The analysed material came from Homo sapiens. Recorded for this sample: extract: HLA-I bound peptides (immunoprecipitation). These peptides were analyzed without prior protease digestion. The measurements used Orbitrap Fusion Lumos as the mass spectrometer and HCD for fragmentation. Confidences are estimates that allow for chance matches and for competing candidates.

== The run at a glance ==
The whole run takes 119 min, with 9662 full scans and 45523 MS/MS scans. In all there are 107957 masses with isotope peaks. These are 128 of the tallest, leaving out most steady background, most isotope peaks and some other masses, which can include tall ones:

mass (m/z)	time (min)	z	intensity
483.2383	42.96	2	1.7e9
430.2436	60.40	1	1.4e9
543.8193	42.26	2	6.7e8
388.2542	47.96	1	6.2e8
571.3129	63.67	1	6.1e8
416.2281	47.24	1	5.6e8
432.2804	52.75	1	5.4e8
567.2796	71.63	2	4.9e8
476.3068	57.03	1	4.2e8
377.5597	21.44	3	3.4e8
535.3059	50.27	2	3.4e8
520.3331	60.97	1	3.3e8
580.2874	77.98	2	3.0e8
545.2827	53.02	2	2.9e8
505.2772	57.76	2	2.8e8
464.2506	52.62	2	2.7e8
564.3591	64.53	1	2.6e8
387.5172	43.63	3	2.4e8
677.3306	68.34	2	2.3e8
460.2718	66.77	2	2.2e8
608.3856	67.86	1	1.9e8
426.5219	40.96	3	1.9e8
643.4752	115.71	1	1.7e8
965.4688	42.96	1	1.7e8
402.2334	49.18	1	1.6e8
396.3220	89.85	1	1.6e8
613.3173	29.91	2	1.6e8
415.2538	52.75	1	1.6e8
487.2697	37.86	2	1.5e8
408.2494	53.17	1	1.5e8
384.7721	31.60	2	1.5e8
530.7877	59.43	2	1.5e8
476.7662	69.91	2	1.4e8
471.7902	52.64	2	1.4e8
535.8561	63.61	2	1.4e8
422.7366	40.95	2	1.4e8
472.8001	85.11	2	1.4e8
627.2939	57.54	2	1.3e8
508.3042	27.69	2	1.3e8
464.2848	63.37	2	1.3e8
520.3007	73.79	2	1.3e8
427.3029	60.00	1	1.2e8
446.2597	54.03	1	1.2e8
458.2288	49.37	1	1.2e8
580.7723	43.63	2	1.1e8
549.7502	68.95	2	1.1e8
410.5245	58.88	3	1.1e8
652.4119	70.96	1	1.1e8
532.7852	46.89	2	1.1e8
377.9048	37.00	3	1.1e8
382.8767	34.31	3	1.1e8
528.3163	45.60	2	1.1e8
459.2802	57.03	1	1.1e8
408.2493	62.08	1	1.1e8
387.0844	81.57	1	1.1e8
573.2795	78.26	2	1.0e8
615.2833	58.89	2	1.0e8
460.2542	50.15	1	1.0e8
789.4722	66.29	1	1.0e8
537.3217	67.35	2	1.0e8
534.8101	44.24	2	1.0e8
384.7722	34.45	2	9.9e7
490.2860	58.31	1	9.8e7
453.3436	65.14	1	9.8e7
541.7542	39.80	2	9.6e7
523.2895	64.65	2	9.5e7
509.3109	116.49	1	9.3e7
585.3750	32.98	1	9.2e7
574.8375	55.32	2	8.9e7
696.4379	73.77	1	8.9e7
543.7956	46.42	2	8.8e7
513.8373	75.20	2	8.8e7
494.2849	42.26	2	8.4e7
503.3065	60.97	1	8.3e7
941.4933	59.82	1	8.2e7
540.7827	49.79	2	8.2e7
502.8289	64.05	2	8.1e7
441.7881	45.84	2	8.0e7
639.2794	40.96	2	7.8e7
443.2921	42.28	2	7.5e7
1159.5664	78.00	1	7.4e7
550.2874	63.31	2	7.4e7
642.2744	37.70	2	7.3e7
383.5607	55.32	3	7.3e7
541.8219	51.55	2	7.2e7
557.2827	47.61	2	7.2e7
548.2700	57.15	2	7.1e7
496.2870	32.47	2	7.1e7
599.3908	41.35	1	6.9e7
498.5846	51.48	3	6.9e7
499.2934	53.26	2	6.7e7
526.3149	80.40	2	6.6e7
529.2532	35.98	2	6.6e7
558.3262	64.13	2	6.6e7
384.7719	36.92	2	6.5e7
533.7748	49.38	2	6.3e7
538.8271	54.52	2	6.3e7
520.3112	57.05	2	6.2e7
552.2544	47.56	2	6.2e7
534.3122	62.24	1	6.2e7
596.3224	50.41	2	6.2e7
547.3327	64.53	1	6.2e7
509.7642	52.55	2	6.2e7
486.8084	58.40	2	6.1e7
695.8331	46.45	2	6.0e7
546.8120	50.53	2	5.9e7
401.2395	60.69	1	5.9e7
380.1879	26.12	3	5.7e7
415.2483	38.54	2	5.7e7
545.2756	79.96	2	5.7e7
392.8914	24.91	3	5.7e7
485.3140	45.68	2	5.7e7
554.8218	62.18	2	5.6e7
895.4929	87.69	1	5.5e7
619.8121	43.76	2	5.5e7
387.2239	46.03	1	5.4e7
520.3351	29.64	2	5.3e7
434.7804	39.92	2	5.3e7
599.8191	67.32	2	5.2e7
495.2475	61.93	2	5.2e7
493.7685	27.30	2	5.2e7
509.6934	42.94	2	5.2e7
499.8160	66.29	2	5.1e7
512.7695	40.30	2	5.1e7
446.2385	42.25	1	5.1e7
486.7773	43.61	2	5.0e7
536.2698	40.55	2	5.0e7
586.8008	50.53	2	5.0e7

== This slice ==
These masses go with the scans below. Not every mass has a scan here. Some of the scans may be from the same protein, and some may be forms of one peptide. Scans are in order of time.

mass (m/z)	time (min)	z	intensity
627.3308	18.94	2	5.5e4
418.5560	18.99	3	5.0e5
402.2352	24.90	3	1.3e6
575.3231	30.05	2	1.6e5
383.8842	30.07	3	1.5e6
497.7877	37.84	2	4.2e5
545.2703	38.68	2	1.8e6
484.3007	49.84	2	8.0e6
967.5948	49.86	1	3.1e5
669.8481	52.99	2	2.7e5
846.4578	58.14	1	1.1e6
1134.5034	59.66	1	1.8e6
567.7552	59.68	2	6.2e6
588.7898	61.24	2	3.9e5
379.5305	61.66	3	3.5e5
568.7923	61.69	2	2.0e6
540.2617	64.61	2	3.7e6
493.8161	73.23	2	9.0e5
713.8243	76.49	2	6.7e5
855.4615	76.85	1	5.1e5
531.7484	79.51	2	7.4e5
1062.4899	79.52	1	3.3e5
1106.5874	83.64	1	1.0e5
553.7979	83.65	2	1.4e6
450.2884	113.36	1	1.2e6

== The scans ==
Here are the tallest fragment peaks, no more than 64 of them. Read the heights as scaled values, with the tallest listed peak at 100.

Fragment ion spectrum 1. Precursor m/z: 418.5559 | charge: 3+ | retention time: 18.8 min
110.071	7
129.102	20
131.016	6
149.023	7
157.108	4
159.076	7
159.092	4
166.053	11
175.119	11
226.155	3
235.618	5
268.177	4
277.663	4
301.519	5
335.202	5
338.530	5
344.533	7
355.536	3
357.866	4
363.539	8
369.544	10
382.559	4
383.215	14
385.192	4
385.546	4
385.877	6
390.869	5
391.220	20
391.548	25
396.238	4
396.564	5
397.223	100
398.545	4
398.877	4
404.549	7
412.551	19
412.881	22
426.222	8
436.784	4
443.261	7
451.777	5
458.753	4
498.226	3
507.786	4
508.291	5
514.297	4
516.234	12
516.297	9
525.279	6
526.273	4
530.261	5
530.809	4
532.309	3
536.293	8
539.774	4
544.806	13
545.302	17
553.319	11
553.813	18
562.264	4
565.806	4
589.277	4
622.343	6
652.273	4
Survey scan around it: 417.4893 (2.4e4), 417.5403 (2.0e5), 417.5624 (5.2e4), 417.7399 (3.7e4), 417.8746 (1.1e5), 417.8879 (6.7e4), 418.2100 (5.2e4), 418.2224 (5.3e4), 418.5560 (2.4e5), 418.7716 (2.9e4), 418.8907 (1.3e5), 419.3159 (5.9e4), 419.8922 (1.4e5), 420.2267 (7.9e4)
Peak annotations:
  166.053 y(1)
  157.108 b(2)++
  451.777 b(7)++
  516.297 b(8)++
  544.806 b(9)++
  159.076 y(2)-CH4SO
  443.261 b(7)-NH3++
  507.786 b(8)-NH3++
  536.293 b(9)-NH3++
  397.223 precursor-CH4SO+++
  412.551 precursor-H2O+++
  412.881 precursor-NH3+++
  545.302 b(9)++ 13C
Possible identities:
* RRFRASKEGM(ox) [highly likely, 90%]
Source protein: 5'-3' exoribonuclease 2 (XRN2, Q9H0D6)

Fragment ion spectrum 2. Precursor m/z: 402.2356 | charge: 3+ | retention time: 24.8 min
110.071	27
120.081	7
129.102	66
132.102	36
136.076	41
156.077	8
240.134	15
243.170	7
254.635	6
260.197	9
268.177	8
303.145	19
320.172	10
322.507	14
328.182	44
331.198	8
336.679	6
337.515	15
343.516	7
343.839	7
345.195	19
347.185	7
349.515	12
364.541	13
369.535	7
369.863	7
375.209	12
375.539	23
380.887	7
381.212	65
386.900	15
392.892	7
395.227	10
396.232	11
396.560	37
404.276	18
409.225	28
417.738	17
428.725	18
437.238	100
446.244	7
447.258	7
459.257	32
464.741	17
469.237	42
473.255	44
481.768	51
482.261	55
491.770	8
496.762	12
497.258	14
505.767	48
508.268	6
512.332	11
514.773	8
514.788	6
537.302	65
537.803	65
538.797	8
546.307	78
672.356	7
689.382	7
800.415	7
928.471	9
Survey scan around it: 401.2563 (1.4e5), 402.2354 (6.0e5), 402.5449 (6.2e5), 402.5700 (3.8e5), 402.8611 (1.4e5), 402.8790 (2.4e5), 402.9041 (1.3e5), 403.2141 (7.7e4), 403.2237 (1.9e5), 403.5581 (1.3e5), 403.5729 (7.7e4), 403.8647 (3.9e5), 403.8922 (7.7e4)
Peak annotations:
  132.102 y(1)
  260.197 y(2)
  320.172 b(2)
  689.382 b(5)
  345.195 b(5)++
  409.225 b(6)++
  473.255 b(7)++
  537.302 b(8)++
  243.170 y(2)-NH3
  303.145 b(2)-NH3
  672.356 b(5)-NH3
  336.679 b(5)-NH3++
  800.415 b(6)-NH3
  928.471 b(7)-NH3
  464.741 b(7)-NH3++
  396.232 precursor-H2O+++
  396.560 precursor-NH3+++
  136.076 imm Y
  537.803 b(8)++ 13C
Possible identities:
* YRVNRQQKL [almost certain, 99%]
Source protein: TGF-beta receptor type-2 (TGFBR2, P37173)

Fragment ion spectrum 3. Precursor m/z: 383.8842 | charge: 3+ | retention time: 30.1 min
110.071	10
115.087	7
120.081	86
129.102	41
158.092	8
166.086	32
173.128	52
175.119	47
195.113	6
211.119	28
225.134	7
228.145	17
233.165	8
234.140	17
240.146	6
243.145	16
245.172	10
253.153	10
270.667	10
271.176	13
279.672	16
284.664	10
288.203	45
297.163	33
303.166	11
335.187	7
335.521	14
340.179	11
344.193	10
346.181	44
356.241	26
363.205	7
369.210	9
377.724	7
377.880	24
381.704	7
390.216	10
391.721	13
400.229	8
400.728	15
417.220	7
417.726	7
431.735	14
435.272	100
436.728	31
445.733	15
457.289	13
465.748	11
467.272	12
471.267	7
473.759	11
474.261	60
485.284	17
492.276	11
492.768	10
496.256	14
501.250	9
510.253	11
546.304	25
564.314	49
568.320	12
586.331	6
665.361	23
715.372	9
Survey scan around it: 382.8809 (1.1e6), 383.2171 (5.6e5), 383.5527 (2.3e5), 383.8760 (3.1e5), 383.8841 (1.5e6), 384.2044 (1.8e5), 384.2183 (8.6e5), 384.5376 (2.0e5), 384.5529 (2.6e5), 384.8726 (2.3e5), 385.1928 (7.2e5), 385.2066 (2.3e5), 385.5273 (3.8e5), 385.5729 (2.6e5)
Peak annotations:
  175.119 y(1)
  288.203 y(2)
  435.272 y(3)
  564.314 y(4)
  665.361 y(5)
  228.145 b(2)
  356.241 b(3)
  485.284 b(4)
  243.145 b(4)++
  586.331 b(5)
  715.372 b(6)
  158.092 y(1)-NH3
  271.176 y(2)-NH3
  546.304 y(4)-H2O
  211.119 b(2)-NH3
  467.272 b(4)-H2O
  234.140 b(4)-H2O++
  568.320 b(5)-H2O
  284.664 b(5)-H2O++
  457.289 a(4)
  377.880 precursor-H2O+++
  120.081 imm F
Possible identities:
* ARKETEFLR [almost certain, 99%]
Source protein: Serine/threonine-protein kinase 38 (STK38, Q15208) (or a close relative)

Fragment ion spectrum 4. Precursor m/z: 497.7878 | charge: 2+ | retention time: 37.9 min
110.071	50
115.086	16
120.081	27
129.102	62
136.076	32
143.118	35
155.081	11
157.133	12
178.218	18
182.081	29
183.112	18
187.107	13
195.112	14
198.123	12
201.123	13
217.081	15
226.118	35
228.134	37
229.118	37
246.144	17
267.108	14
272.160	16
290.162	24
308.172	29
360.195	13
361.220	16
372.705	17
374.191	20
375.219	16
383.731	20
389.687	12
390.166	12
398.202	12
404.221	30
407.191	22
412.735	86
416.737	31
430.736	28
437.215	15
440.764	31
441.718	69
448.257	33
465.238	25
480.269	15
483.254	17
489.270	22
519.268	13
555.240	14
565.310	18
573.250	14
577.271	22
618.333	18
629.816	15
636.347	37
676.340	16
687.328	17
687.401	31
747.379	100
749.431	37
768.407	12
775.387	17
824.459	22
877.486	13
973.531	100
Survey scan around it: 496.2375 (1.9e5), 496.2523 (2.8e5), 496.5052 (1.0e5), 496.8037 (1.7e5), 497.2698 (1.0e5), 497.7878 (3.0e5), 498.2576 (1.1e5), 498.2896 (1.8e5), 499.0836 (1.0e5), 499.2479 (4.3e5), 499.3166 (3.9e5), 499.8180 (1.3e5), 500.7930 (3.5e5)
Peak annotations:
  246.144 y(2)
  687.401 y(6)
  824.459 y(7)
  412.735 y(7)++
  308.172 b(3)
  437.215 b(4)
  565.310 b(5)
  636.347 b(6)
  749.431 b(7)
  375.219 b(7)++
  877.486 b(8)
  228.134 y(2)-H2O
  229.118 y(2)-NH3
  404.221 y(7)-NH3++
  290.162 b(3)-H2O
  618.333 b(6)-H2O
  430.736 b(8)-NH3++
  143.118 a(2)
  489.270 precursor-NH3++
  110.071 imm H
Possible identities:
* GLHEKALQV [almost certain, 99%]
Source protein: Vam6/Vps39-like protein (VPS39, Q96JC1)

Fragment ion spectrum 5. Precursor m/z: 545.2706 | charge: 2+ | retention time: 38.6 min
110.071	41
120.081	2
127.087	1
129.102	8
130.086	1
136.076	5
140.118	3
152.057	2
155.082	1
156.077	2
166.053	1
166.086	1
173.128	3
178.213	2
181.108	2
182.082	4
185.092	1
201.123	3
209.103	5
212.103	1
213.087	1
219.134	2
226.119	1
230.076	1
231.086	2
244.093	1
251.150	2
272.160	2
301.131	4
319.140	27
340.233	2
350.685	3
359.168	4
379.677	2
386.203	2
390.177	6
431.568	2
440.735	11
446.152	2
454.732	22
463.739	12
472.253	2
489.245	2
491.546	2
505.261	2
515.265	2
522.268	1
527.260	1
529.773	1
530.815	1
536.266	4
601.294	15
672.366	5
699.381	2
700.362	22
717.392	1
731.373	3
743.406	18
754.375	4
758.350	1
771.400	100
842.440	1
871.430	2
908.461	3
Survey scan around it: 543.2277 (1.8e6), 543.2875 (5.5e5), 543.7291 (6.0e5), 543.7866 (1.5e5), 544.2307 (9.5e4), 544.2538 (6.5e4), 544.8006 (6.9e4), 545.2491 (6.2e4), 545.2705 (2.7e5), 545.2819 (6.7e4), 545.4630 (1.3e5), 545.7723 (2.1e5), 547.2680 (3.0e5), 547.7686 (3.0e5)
Peak annotations:
  182.082 y(1)
  319.140 y(2)
  390.177 y(3)
  489.245 y(4)
  731.373 y(6)
  359.168 b(3)
  472.253 b(4)
  601.294 b(5)
  700.362 b(6)
  350.685 b(6)++
  771.400 b(7)
  386.203 b(7)++
  908.461 b(8)
  454.732 b(8)++
  301.131 y(2)-H2O
  754.375 b(7)-NH3
  672.366 a(6)
  743.406 a(7)
  536.266 precursor-H2O++
  181.108 AH-CO internal
  209.103 AH internal
  110.071 imm H
  136.076 imm Y
Possible identities:
* RSDLEVAHY [almost certain, 99%]
Source protein: Complement component C8 beta chain (C8B, P07358)

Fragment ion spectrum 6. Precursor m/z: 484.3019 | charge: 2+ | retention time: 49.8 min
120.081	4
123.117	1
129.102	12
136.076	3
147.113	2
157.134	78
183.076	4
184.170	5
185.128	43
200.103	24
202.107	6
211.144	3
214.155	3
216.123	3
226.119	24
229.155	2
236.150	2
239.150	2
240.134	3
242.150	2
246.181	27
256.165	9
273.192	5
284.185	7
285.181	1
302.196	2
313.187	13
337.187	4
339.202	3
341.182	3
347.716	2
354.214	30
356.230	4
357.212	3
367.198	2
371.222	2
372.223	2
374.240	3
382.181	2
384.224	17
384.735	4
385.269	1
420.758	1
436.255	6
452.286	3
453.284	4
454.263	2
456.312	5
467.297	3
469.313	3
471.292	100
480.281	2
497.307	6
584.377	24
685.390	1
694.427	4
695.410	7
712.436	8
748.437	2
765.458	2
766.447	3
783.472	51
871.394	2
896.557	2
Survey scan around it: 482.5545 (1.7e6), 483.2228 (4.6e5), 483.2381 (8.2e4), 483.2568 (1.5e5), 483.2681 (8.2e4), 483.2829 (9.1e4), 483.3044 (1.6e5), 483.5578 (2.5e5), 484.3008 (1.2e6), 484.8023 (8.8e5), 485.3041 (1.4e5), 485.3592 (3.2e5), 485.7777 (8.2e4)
Peak annotations:
  246.181 y(2)
  374.240 y(3)
  471.292 y(4)
  236.150 y(4)++
  584.377 y(5)
  712.436 y(6)
  783.472 y(7)
  896.557 y(8)
  185.128 b(2)
  256.165 b(3)
  384.224 b(4)
  497.307 b(5)
  229.155 y(2)-NH3
  356.230 y(3)-H2O
  357.212 y(3)-NH3
  453.284 y(4)-H2O
  454.263 y(4)-NH3
  695.410 y(6)-NH3
  766.447 y(7)-NH3
  367.198 b(4)-NH3
  480.281 b(5)-NH3
  157.134 a(2)
  469.313 a(5)
  200.103 AQ internal
  211.144 IP internal
  214.155 QI-CO internal
  226.119 PQ internal
  242.150 QI internal
  313.187 LAQ internal
  339.202 QIP internal
  354.214 PQK internal
  467.297 IPQK internal
Possible identities:
* ALAQIPQKV [almost certain, 99%]
Source protein: UDP-glucuronosyltransferase 2B7 (UGT2B7, P16662) (or a close relative)

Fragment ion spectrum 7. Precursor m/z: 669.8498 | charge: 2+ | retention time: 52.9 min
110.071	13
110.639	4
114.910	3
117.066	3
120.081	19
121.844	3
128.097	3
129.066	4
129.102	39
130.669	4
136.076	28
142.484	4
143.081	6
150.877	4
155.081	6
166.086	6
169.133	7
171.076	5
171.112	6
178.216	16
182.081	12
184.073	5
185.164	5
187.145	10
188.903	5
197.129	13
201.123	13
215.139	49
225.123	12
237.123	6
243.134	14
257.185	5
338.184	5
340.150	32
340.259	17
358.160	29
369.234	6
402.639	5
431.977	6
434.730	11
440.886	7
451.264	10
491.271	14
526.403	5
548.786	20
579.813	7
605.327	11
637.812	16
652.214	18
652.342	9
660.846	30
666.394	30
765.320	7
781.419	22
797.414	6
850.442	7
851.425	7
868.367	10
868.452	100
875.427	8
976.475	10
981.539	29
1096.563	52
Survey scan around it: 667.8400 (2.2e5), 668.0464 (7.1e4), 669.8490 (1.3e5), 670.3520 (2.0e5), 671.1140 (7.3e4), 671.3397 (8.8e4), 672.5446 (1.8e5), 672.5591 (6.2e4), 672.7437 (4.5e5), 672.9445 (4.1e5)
Peak annotations:
  182.081 y(1)
  338.184 y(2)
  451.264 y(3)
  666.394 y(5)
  781.419 y(6)
  868.452 y(7)
  434.730 y(7)++
  981.539 y(8)
  491.271 y(8)++
  1096.563 y(9)
  548.786 y(9)++
  605.327 y(10)++
  243.134 b(2)
  358.160 b(3)
  850.442 y(7)-H2O
  851.425 y(7)-NH3
  225.123 b(2)-H2O
  340.150 b(3)-H2O
  215.139 a(2)
  660.846 precursor-H2O++
  201.123 IS internal
  136.076 imm Y
Possible identities:
* ELDISDSKIRY [almost certain, 99%]
Source protein: NADPH--cytochrome P450 reductase (POR, P16435)

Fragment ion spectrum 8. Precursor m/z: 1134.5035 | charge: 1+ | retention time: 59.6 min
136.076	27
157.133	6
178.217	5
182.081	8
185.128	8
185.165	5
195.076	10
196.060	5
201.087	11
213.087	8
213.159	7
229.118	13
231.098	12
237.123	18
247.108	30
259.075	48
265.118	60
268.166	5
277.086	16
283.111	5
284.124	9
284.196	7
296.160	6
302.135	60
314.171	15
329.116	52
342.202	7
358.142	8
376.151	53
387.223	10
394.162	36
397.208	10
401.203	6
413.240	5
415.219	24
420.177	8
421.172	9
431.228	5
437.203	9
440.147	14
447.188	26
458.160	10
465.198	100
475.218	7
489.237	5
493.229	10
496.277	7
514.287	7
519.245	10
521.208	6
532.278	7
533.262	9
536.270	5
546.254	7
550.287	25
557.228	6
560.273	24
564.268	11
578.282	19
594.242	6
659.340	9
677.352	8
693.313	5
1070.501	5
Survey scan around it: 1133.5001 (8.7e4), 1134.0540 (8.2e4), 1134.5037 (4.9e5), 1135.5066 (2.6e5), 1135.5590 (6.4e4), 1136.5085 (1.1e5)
Peak annotations:
  182.081 y(1)
  329.116 y(2)
  458.160 y(3)
  557.228 y(4)
  265.118 b(2)
  394.162 b(3)
  465.198 b(4)
  578.282 b(5)
  677.352 b(6)
  440.147 y(3)-H2O
  493.229 y(4)-CH4SO
  447.188 b(4)-H2O
  560.273 b(5)-H2O
  659.340 b(6)-H2O
  237.123 a(2)
  437.203 a(4)
  550.287 a(5)
  1070.501 precursor-CH4SO
  157.133 AI-CO internal
  185.128 AI internal
  185.165 IV-CO internal
  201.087 EA internal
  213.087 TE-H2O internal
  213.159 IV internal
  229.118 VE internal
  231.098 TE internal
  259.075 EM(ox)-H2O internal
  277.086 EM(ox) internal
  284.124 TEA-H2O internal
  284.196 AIV internal
  296.160 EAI-H2O internal
  302.135 TEA internal
  314.171 EAI internal
  342.202 IVE internal
  358.142 VEM(ox)-H2O internal
  376.151 VEM(ox) internal
  413.240 EAIV internal
  415.219 TEAI internal
  489.237 IVEM(ox) internal
  136.076 imm Y
Possible identities:
* YTEAIVEM(ox)Y [almost certain, 99%]
Source protein: Myosin-14 (MYH14, Q7Z406)

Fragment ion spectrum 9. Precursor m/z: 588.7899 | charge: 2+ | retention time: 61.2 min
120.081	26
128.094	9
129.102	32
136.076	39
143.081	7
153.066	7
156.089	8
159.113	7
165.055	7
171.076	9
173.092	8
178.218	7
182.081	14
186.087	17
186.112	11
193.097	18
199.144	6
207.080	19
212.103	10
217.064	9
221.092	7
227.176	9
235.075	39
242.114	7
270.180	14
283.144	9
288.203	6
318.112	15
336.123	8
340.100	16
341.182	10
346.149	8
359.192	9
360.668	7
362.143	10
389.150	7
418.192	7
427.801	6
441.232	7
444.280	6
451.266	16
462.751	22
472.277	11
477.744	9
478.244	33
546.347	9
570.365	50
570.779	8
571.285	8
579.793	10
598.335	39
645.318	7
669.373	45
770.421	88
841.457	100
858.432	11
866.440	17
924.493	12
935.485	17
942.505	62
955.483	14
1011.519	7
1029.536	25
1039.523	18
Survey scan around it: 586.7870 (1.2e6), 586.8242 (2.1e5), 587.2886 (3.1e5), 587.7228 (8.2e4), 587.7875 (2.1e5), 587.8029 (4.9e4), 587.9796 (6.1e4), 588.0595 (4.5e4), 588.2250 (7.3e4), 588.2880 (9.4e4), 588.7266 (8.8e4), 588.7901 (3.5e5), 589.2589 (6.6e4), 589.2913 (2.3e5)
Peak annotations:
  288.203 y(2)
  451.266 y(3)
  598.335 y(4)
  669.373 y(5)
  770.421 y(6)
  841.457 y(7)
  942.505 y(8)
  1029.536 y(9)
  235.075 b(2)
  336.123 b(3)
  924.493 y(8)-H2O
  462.751 y(8)-H2O++
  1011.519 y(9)-H2O
  171.076 b(2)-CH4SO
  217.064 b(2)-H2O
  318.112 b(3)-H2O
  389.150 b(4)-H2O
  207.080 a(2)
  173.092 TA internal
  120.081 imm F
  136.076 imm Y
Possible identities:
* M(ox)STATAFYRL [almost certain, 99%]
Source protein: Microsomal glutathione S-transferase 1 (MGST1, P10620)

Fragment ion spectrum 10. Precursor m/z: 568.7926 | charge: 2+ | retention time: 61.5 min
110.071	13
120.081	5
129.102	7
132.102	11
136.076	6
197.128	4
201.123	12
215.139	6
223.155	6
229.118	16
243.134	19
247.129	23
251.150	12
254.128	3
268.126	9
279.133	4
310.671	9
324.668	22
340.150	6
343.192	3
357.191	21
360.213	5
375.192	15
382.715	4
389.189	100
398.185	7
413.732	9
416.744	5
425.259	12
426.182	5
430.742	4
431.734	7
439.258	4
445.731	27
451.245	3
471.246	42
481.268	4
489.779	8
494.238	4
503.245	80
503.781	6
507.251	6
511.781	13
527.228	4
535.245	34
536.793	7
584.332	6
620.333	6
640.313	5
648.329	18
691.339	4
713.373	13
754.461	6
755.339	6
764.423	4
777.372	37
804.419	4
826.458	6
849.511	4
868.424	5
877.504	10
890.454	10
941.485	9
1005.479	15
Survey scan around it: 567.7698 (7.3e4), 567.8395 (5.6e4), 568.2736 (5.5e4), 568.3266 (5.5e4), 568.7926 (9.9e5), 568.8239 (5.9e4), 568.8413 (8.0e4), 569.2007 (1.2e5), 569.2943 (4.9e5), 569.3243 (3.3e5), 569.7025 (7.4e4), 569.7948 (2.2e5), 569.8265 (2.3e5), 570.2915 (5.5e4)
Peak annotations:
  132.102 y(1)
  247.129 y(2)
  360.213 y(3)
  251.150 b(2)
  398.185 b(3)
  535.245 b(4)
  268.126 b(4)++
  648.329 b(5)
  324.668 b(5)++
  777.372 b(6)
  389.189 b(6)++
  890.454 b(7)
  445.731 b(7)++
  1005.479 b(8)
  503.245 b(8)++
  229.118 y(2)-H2O
  471.246 y(4)-H2O
  584.332 y(5)-H2O
  868.424 y(7)-H2O
  713.373 b(6)-CH4SO
  826.458 b(7)-CH4SO
  941.485 b(8)-CH4SO
  494.238 b(8)-H2O++
  223.155 a(2)
  507.251 a(4)
  620.333 a(5)
  536.793 precursor-CH4SO++
  215.139 LE-CO internal
  243.134 LE internal
  527.228 M(ox)HLE internal
  110.071 imm H
Possible identities:
* HLM(ox)HLELDI [almost certain, 99%]
Source protein: NADPH--cytochrome P450 reductase (POR, P16435)

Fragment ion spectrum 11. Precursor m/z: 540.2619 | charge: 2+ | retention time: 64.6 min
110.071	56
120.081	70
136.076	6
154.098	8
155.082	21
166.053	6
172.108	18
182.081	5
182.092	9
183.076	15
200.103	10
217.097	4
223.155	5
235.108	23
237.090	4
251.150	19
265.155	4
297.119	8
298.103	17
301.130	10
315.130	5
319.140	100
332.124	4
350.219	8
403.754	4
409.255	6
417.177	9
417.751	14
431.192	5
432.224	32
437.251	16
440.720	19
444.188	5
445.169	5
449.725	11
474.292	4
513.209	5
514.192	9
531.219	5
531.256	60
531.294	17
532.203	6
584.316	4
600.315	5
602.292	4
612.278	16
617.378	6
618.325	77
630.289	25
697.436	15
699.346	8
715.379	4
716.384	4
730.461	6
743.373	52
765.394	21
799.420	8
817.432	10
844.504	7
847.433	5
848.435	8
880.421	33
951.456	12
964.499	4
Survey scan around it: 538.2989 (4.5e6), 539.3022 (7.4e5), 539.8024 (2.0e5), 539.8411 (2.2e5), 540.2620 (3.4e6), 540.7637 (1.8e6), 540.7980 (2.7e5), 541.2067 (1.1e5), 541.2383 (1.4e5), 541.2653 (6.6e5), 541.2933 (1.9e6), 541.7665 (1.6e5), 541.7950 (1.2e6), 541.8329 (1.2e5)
Peak annotations:
  182.081 y(1)
  319.140 y(2)
  432.224 y(3)
  531.294 y(4)
  618.325 y(5)
  765.394 y(6)
  880.421 y(7)
  951.456 y(8)
  200.103 b(2)
  315.130 b(3)
  449.725 b(8)++
  301.130 y(2)-H2O
  600.315 y(5)-H2O
  182.092 b(2)-H2O
  183.076 b(2)-NH3
  297.119 b(3)-H2O
  298.103 b(3)-NH3
  444.188 b(4)-H2O
  445.169 b(4)-NH3
  531.219 b(5)-H2O
  532.203 b(5)-NH3
  630.289 b(6)-H2O
  743.373 b(7)-H2O
  172.108 a(2)
  531.256 precursor-H2O++
  217.097 FS-H2O internal
  223.155 LH-CO internal
  235.108 FS internal
  251.150 LH internal
  350.219 VLH internal
  437.251 SVLH internal
  110.071 imm H
  120.081 imm F
  136.076 imm Y
Possible identities:
* QADFSVLHY [almost certain, 99%]
Source protein: Myosin-14 (MYH14, Q7Z406)

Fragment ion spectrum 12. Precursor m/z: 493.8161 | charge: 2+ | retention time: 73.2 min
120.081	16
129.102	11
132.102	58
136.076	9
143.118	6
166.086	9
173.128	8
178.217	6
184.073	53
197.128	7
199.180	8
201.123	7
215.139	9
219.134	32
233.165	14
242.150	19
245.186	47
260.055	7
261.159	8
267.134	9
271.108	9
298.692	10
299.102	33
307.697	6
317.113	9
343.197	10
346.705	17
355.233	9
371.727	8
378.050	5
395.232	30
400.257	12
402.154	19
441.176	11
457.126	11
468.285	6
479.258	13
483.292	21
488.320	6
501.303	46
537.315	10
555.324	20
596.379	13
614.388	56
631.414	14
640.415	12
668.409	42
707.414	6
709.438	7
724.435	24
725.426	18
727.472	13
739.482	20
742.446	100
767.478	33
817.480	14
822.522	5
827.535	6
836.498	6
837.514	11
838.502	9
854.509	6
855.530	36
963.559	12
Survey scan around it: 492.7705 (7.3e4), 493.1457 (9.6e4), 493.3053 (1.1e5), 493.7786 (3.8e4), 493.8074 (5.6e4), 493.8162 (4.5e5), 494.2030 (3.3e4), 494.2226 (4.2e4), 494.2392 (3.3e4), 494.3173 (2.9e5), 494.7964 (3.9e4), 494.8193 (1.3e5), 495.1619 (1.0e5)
Peak annotations:
  132.102 y(1)
  245.186 y(2)
  400.257 b(4)
  501.303 b(5)
  614.388 b(6)
  307.697 b(6)++
  742.446 b(7)
  371.727 b(7)++
  855.530 b(8)
  355.233 y(3)-H2O
  483.292 b(5)-H2O
  242.150 b(5)-H2O++
  596.379 b(6)-H2O
  298.692 b(6)-H2O++
  724.435 b(7)-H2O
  725.426 b(7)-NH3
  837.514 b(8)-H2O
  838.502 b(8)-NH3
  827.535 a(8)
  197.128 LT-H2O internal
  215.139 LT internal
  343.197 TIQ internal
Possible identities:
* KSALTIQLI [more likely than not, 80%]
* KSATLLQLI [less likely, 10%]
Different peptides fit this precursor.
Source protein: GTPase KRas (KRAS, P01116) (or a close relative), if the peptide is right

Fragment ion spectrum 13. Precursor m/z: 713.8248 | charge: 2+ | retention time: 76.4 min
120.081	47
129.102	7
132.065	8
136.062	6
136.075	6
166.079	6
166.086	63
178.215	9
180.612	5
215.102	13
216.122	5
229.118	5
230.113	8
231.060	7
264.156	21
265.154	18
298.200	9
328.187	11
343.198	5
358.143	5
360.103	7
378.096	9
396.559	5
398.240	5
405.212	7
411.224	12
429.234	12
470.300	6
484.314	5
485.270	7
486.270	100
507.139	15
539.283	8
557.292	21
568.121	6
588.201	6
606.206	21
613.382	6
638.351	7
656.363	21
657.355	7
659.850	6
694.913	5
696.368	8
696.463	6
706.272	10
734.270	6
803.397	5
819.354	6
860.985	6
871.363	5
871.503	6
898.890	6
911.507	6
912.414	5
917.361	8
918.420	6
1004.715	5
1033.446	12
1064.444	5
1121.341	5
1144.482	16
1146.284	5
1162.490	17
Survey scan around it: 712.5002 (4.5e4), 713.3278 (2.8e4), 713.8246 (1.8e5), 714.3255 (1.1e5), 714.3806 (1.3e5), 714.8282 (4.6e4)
Peak annotations:
  166.086 y(1)
  265.154 y(2)
  215.102 b(2)
  328.187 b(3)
  429.234 b(4)
  557.292 b(5)
  656.363 b(6)
  803.397 b(7)
  918.420 b(8)
  1033.446 b(9)
  1162.490 b(10)
  411.224 b(4)-H2O
  539.283 b(5)-H2O
  638.351 b(6)-H2O
  1144.482 b(10)-H2O
  229.118 DL internal
  230.113 TQ internal
  231.060 DD internal
  343.198 LTQ internal
  360.103 DDE internal
  378.096 M(ox)DD internal
  507.139 M(ox)DDE internal
  120.081 imm F
Possible identities:
* VDLTQVM(ox)DDEVF [almost certain, 99%]
Source protein: Microsomal glutathione S-transferase 1 (MGST1, P10620)

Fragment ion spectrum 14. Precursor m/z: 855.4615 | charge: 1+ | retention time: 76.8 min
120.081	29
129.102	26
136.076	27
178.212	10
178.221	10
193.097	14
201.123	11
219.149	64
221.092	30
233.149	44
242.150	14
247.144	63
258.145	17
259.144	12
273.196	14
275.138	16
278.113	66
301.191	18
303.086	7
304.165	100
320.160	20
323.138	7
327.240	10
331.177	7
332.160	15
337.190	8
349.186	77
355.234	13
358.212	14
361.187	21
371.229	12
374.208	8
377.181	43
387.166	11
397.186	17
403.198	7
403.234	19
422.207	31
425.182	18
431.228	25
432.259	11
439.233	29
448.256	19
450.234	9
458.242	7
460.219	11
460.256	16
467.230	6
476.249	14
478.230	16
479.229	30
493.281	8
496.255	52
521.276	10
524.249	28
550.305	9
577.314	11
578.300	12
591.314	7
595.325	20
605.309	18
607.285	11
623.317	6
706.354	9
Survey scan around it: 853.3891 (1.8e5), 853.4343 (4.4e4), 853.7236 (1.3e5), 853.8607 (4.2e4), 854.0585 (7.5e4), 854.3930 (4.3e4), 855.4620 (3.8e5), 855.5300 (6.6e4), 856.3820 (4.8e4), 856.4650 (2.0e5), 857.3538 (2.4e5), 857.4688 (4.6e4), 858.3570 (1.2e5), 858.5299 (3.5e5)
Peak annotations:
  233.149 y(2)
  247.144 b(2)
  304.165 b(3)
  467.230 b(4)
  524.249 b(5)
  623.317 b(6)
  371.229 y(4)-H2O
  591.314 y(6)-H2O
  605.309 b(6)-H2O
  706.354 b(7)-H2O
  219.149 a(2)
  439.233 a(4)
  496.255 a(5)
  595.325 a(6)
  258.145 GVT internal
  278.113 GYG internal
  320.160 VGY internal
  377.181 VGYG internal
  120.081 imm F
  136.076 imm Y
Possible identities:
* FVGYGVTL [highly likely, 85%]
* something unlisted [less likely, 15%]
Source protein: Microsomal glutathione S-transferase 1 (MGST1, P10620)

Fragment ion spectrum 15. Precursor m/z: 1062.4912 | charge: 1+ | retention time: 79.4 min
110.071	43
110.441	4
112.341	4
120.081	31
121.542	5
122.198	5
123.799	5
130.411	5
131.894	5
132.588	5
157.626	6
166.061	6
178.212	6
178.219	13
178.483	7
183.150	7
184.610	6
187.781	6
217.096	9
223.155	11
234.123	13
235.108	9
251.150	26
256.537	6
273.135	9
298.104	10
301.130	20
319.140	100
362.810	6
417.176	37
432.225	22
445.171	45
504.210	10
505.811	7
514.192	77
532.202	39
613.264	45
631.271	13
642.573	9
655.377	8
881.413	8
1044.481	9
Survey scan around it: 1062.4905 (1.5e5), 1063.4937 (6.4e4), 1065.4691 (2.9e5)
Against scan 11, this peptide measures about 17.03 Da lighter. Shared peaks include scan 11's y(2) and y(3). Moved by the same mass: that scan's b(3) to 298.104.
Peak annotations:
  319.140 y(2)
  432.225 y(3)
  298.104 b(3)
  445.171 b(4)
  532.202 b(5)
  631.271 b(6)
  881.413 b(8)
  301.130 y(2)-H2O
  514.192 b(5)-H2O
  613.264 b(6)-H2O
  417.176 a(4)
  504.210 a(5)
  1044.481 precursor-H2O
  217.096 FS-H2O internal
  223.155 LH-CO internal
  235.108 FS internal
  251.150 LH internal
  110.071 imm H
  120.081 imm F
Possible identities:
* (pyro)-QADFSVLHY [almost certain, 99%]
Source protein: Myosin-14 (MYH14, Q7Z406)

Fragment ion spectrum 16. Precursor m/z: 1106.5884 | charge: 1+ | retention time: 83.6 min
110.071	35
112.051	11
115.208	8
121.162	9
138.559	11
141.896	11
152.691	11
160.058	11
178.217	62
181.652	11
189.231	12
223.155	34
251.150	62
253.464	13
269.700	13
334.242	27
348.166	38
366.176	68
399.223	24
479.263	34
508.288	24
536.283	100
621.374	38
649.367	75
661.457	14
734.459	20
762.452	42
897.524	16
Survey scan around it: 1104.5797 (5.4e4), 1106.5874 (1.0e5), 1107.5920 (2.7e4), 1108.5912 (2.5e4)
Peak annotations:
  251.150 b(2)
  366.176 b(3)
  479.263 b(4)
  536.283 b(5)
  649.367 b(6)
  762.452 b(7)
  223.155 a(2)
  508.288 a(5)
  621.374 a(6)
  734.459 a(7)
  399.223 LDLG internal
  110.071 imm H
Possible identities:
* HLDLGILYY [almost certain, 99%]
Source protein: UDP-N-acetylglucosamine--dolichyl-phosphate N-acetylglucosaminephosphotransferase (DPAGT1, Q9H3H5)

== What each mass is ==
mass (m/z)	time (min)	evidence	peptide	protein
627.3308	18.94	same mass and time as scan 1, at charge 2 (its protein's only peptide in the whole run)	RRFRASKEGM(ox)	XRN2 (rests on one peptide)
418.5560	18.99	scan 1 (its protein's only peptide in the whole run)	RRFRASKEGM(ox)	XRN2 (rests on one peptide)
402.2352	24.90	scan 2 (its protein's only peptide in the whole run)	YRVNRQQKL	TGFBR2 (rests on one peptide)
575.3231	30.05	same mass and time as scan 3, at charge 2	ARKETEFLR	STK38 (or a close relative)
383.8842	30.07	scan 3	ARKETEFLR	STK38 (or a close relative)
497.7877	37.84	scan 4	GLHEKALQV	VPS39
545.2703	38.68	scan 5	RSDLEVAHY	C8B
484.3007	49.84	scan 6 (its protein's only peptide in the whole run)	ALAQIPQKV	UGT2B7 (or a close relative) (rests on one peptide)
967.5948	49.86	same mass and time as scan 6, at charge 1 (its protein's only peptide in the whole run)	ALAQIPQKV	UGT2B7 (or a close relative) (rests on one peptide)
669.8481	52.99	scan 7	ELDISDSKIRY	POR
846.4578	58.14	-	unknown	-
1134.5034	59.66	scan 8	YTEAIVEM(ox)Y	MYH14
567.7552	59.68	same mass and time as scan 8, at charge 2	YTEAIVEM(ox)Y	MYH14
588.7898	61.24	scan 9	M(ox)STATAFYRL	MGST1
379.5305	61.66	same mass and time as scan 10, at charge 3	HLM(ox)HLELDI	POR
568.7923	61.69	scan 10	HLM(ox)HLELDI	POR
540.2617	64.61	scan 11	QADFSVLHY	MYH14
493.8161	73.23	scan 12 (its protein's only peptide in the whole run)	KSALTIQLI (uncertain)	KRAS (or a close relative), if the peptide is right (rests on one peptide)
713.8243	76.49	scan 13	VDLTQVM(ox)DDEVF	MGST1
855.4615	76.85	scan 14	FVGYGVTL	MGST1
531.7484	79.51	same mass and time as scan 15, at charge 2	(pyro)-QADFSVLHY	MYH14
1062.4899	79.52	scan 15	(pyro)-QADFSVLHY	MYH14
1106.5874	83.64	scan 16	HLDLGILYY	DPAGT1
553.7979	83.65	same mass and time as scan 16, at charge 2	HLDLGILYY	DPAGT1
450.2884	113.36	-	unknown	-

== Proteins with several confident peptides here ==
- Scans 7 and 10: 2 peptides of NADPH--cytochrome P450 reductase (POR, P16435). These scans cover residues 299-314 of its 677 residues.
- Scans 8, 11 and 15: 2 peptides of Myosin-14 (MYH14, Q7Z406). These scans cover residues 154-162 and 591-599 of its 1995 residues.
- Scans 9, 13 and 14: 3 peptides of Microsomal glutathione S-transferase 1 (MGST1, P10620). These scans cover residues 2-13, 30-39 and 135-142 of its 155 residues.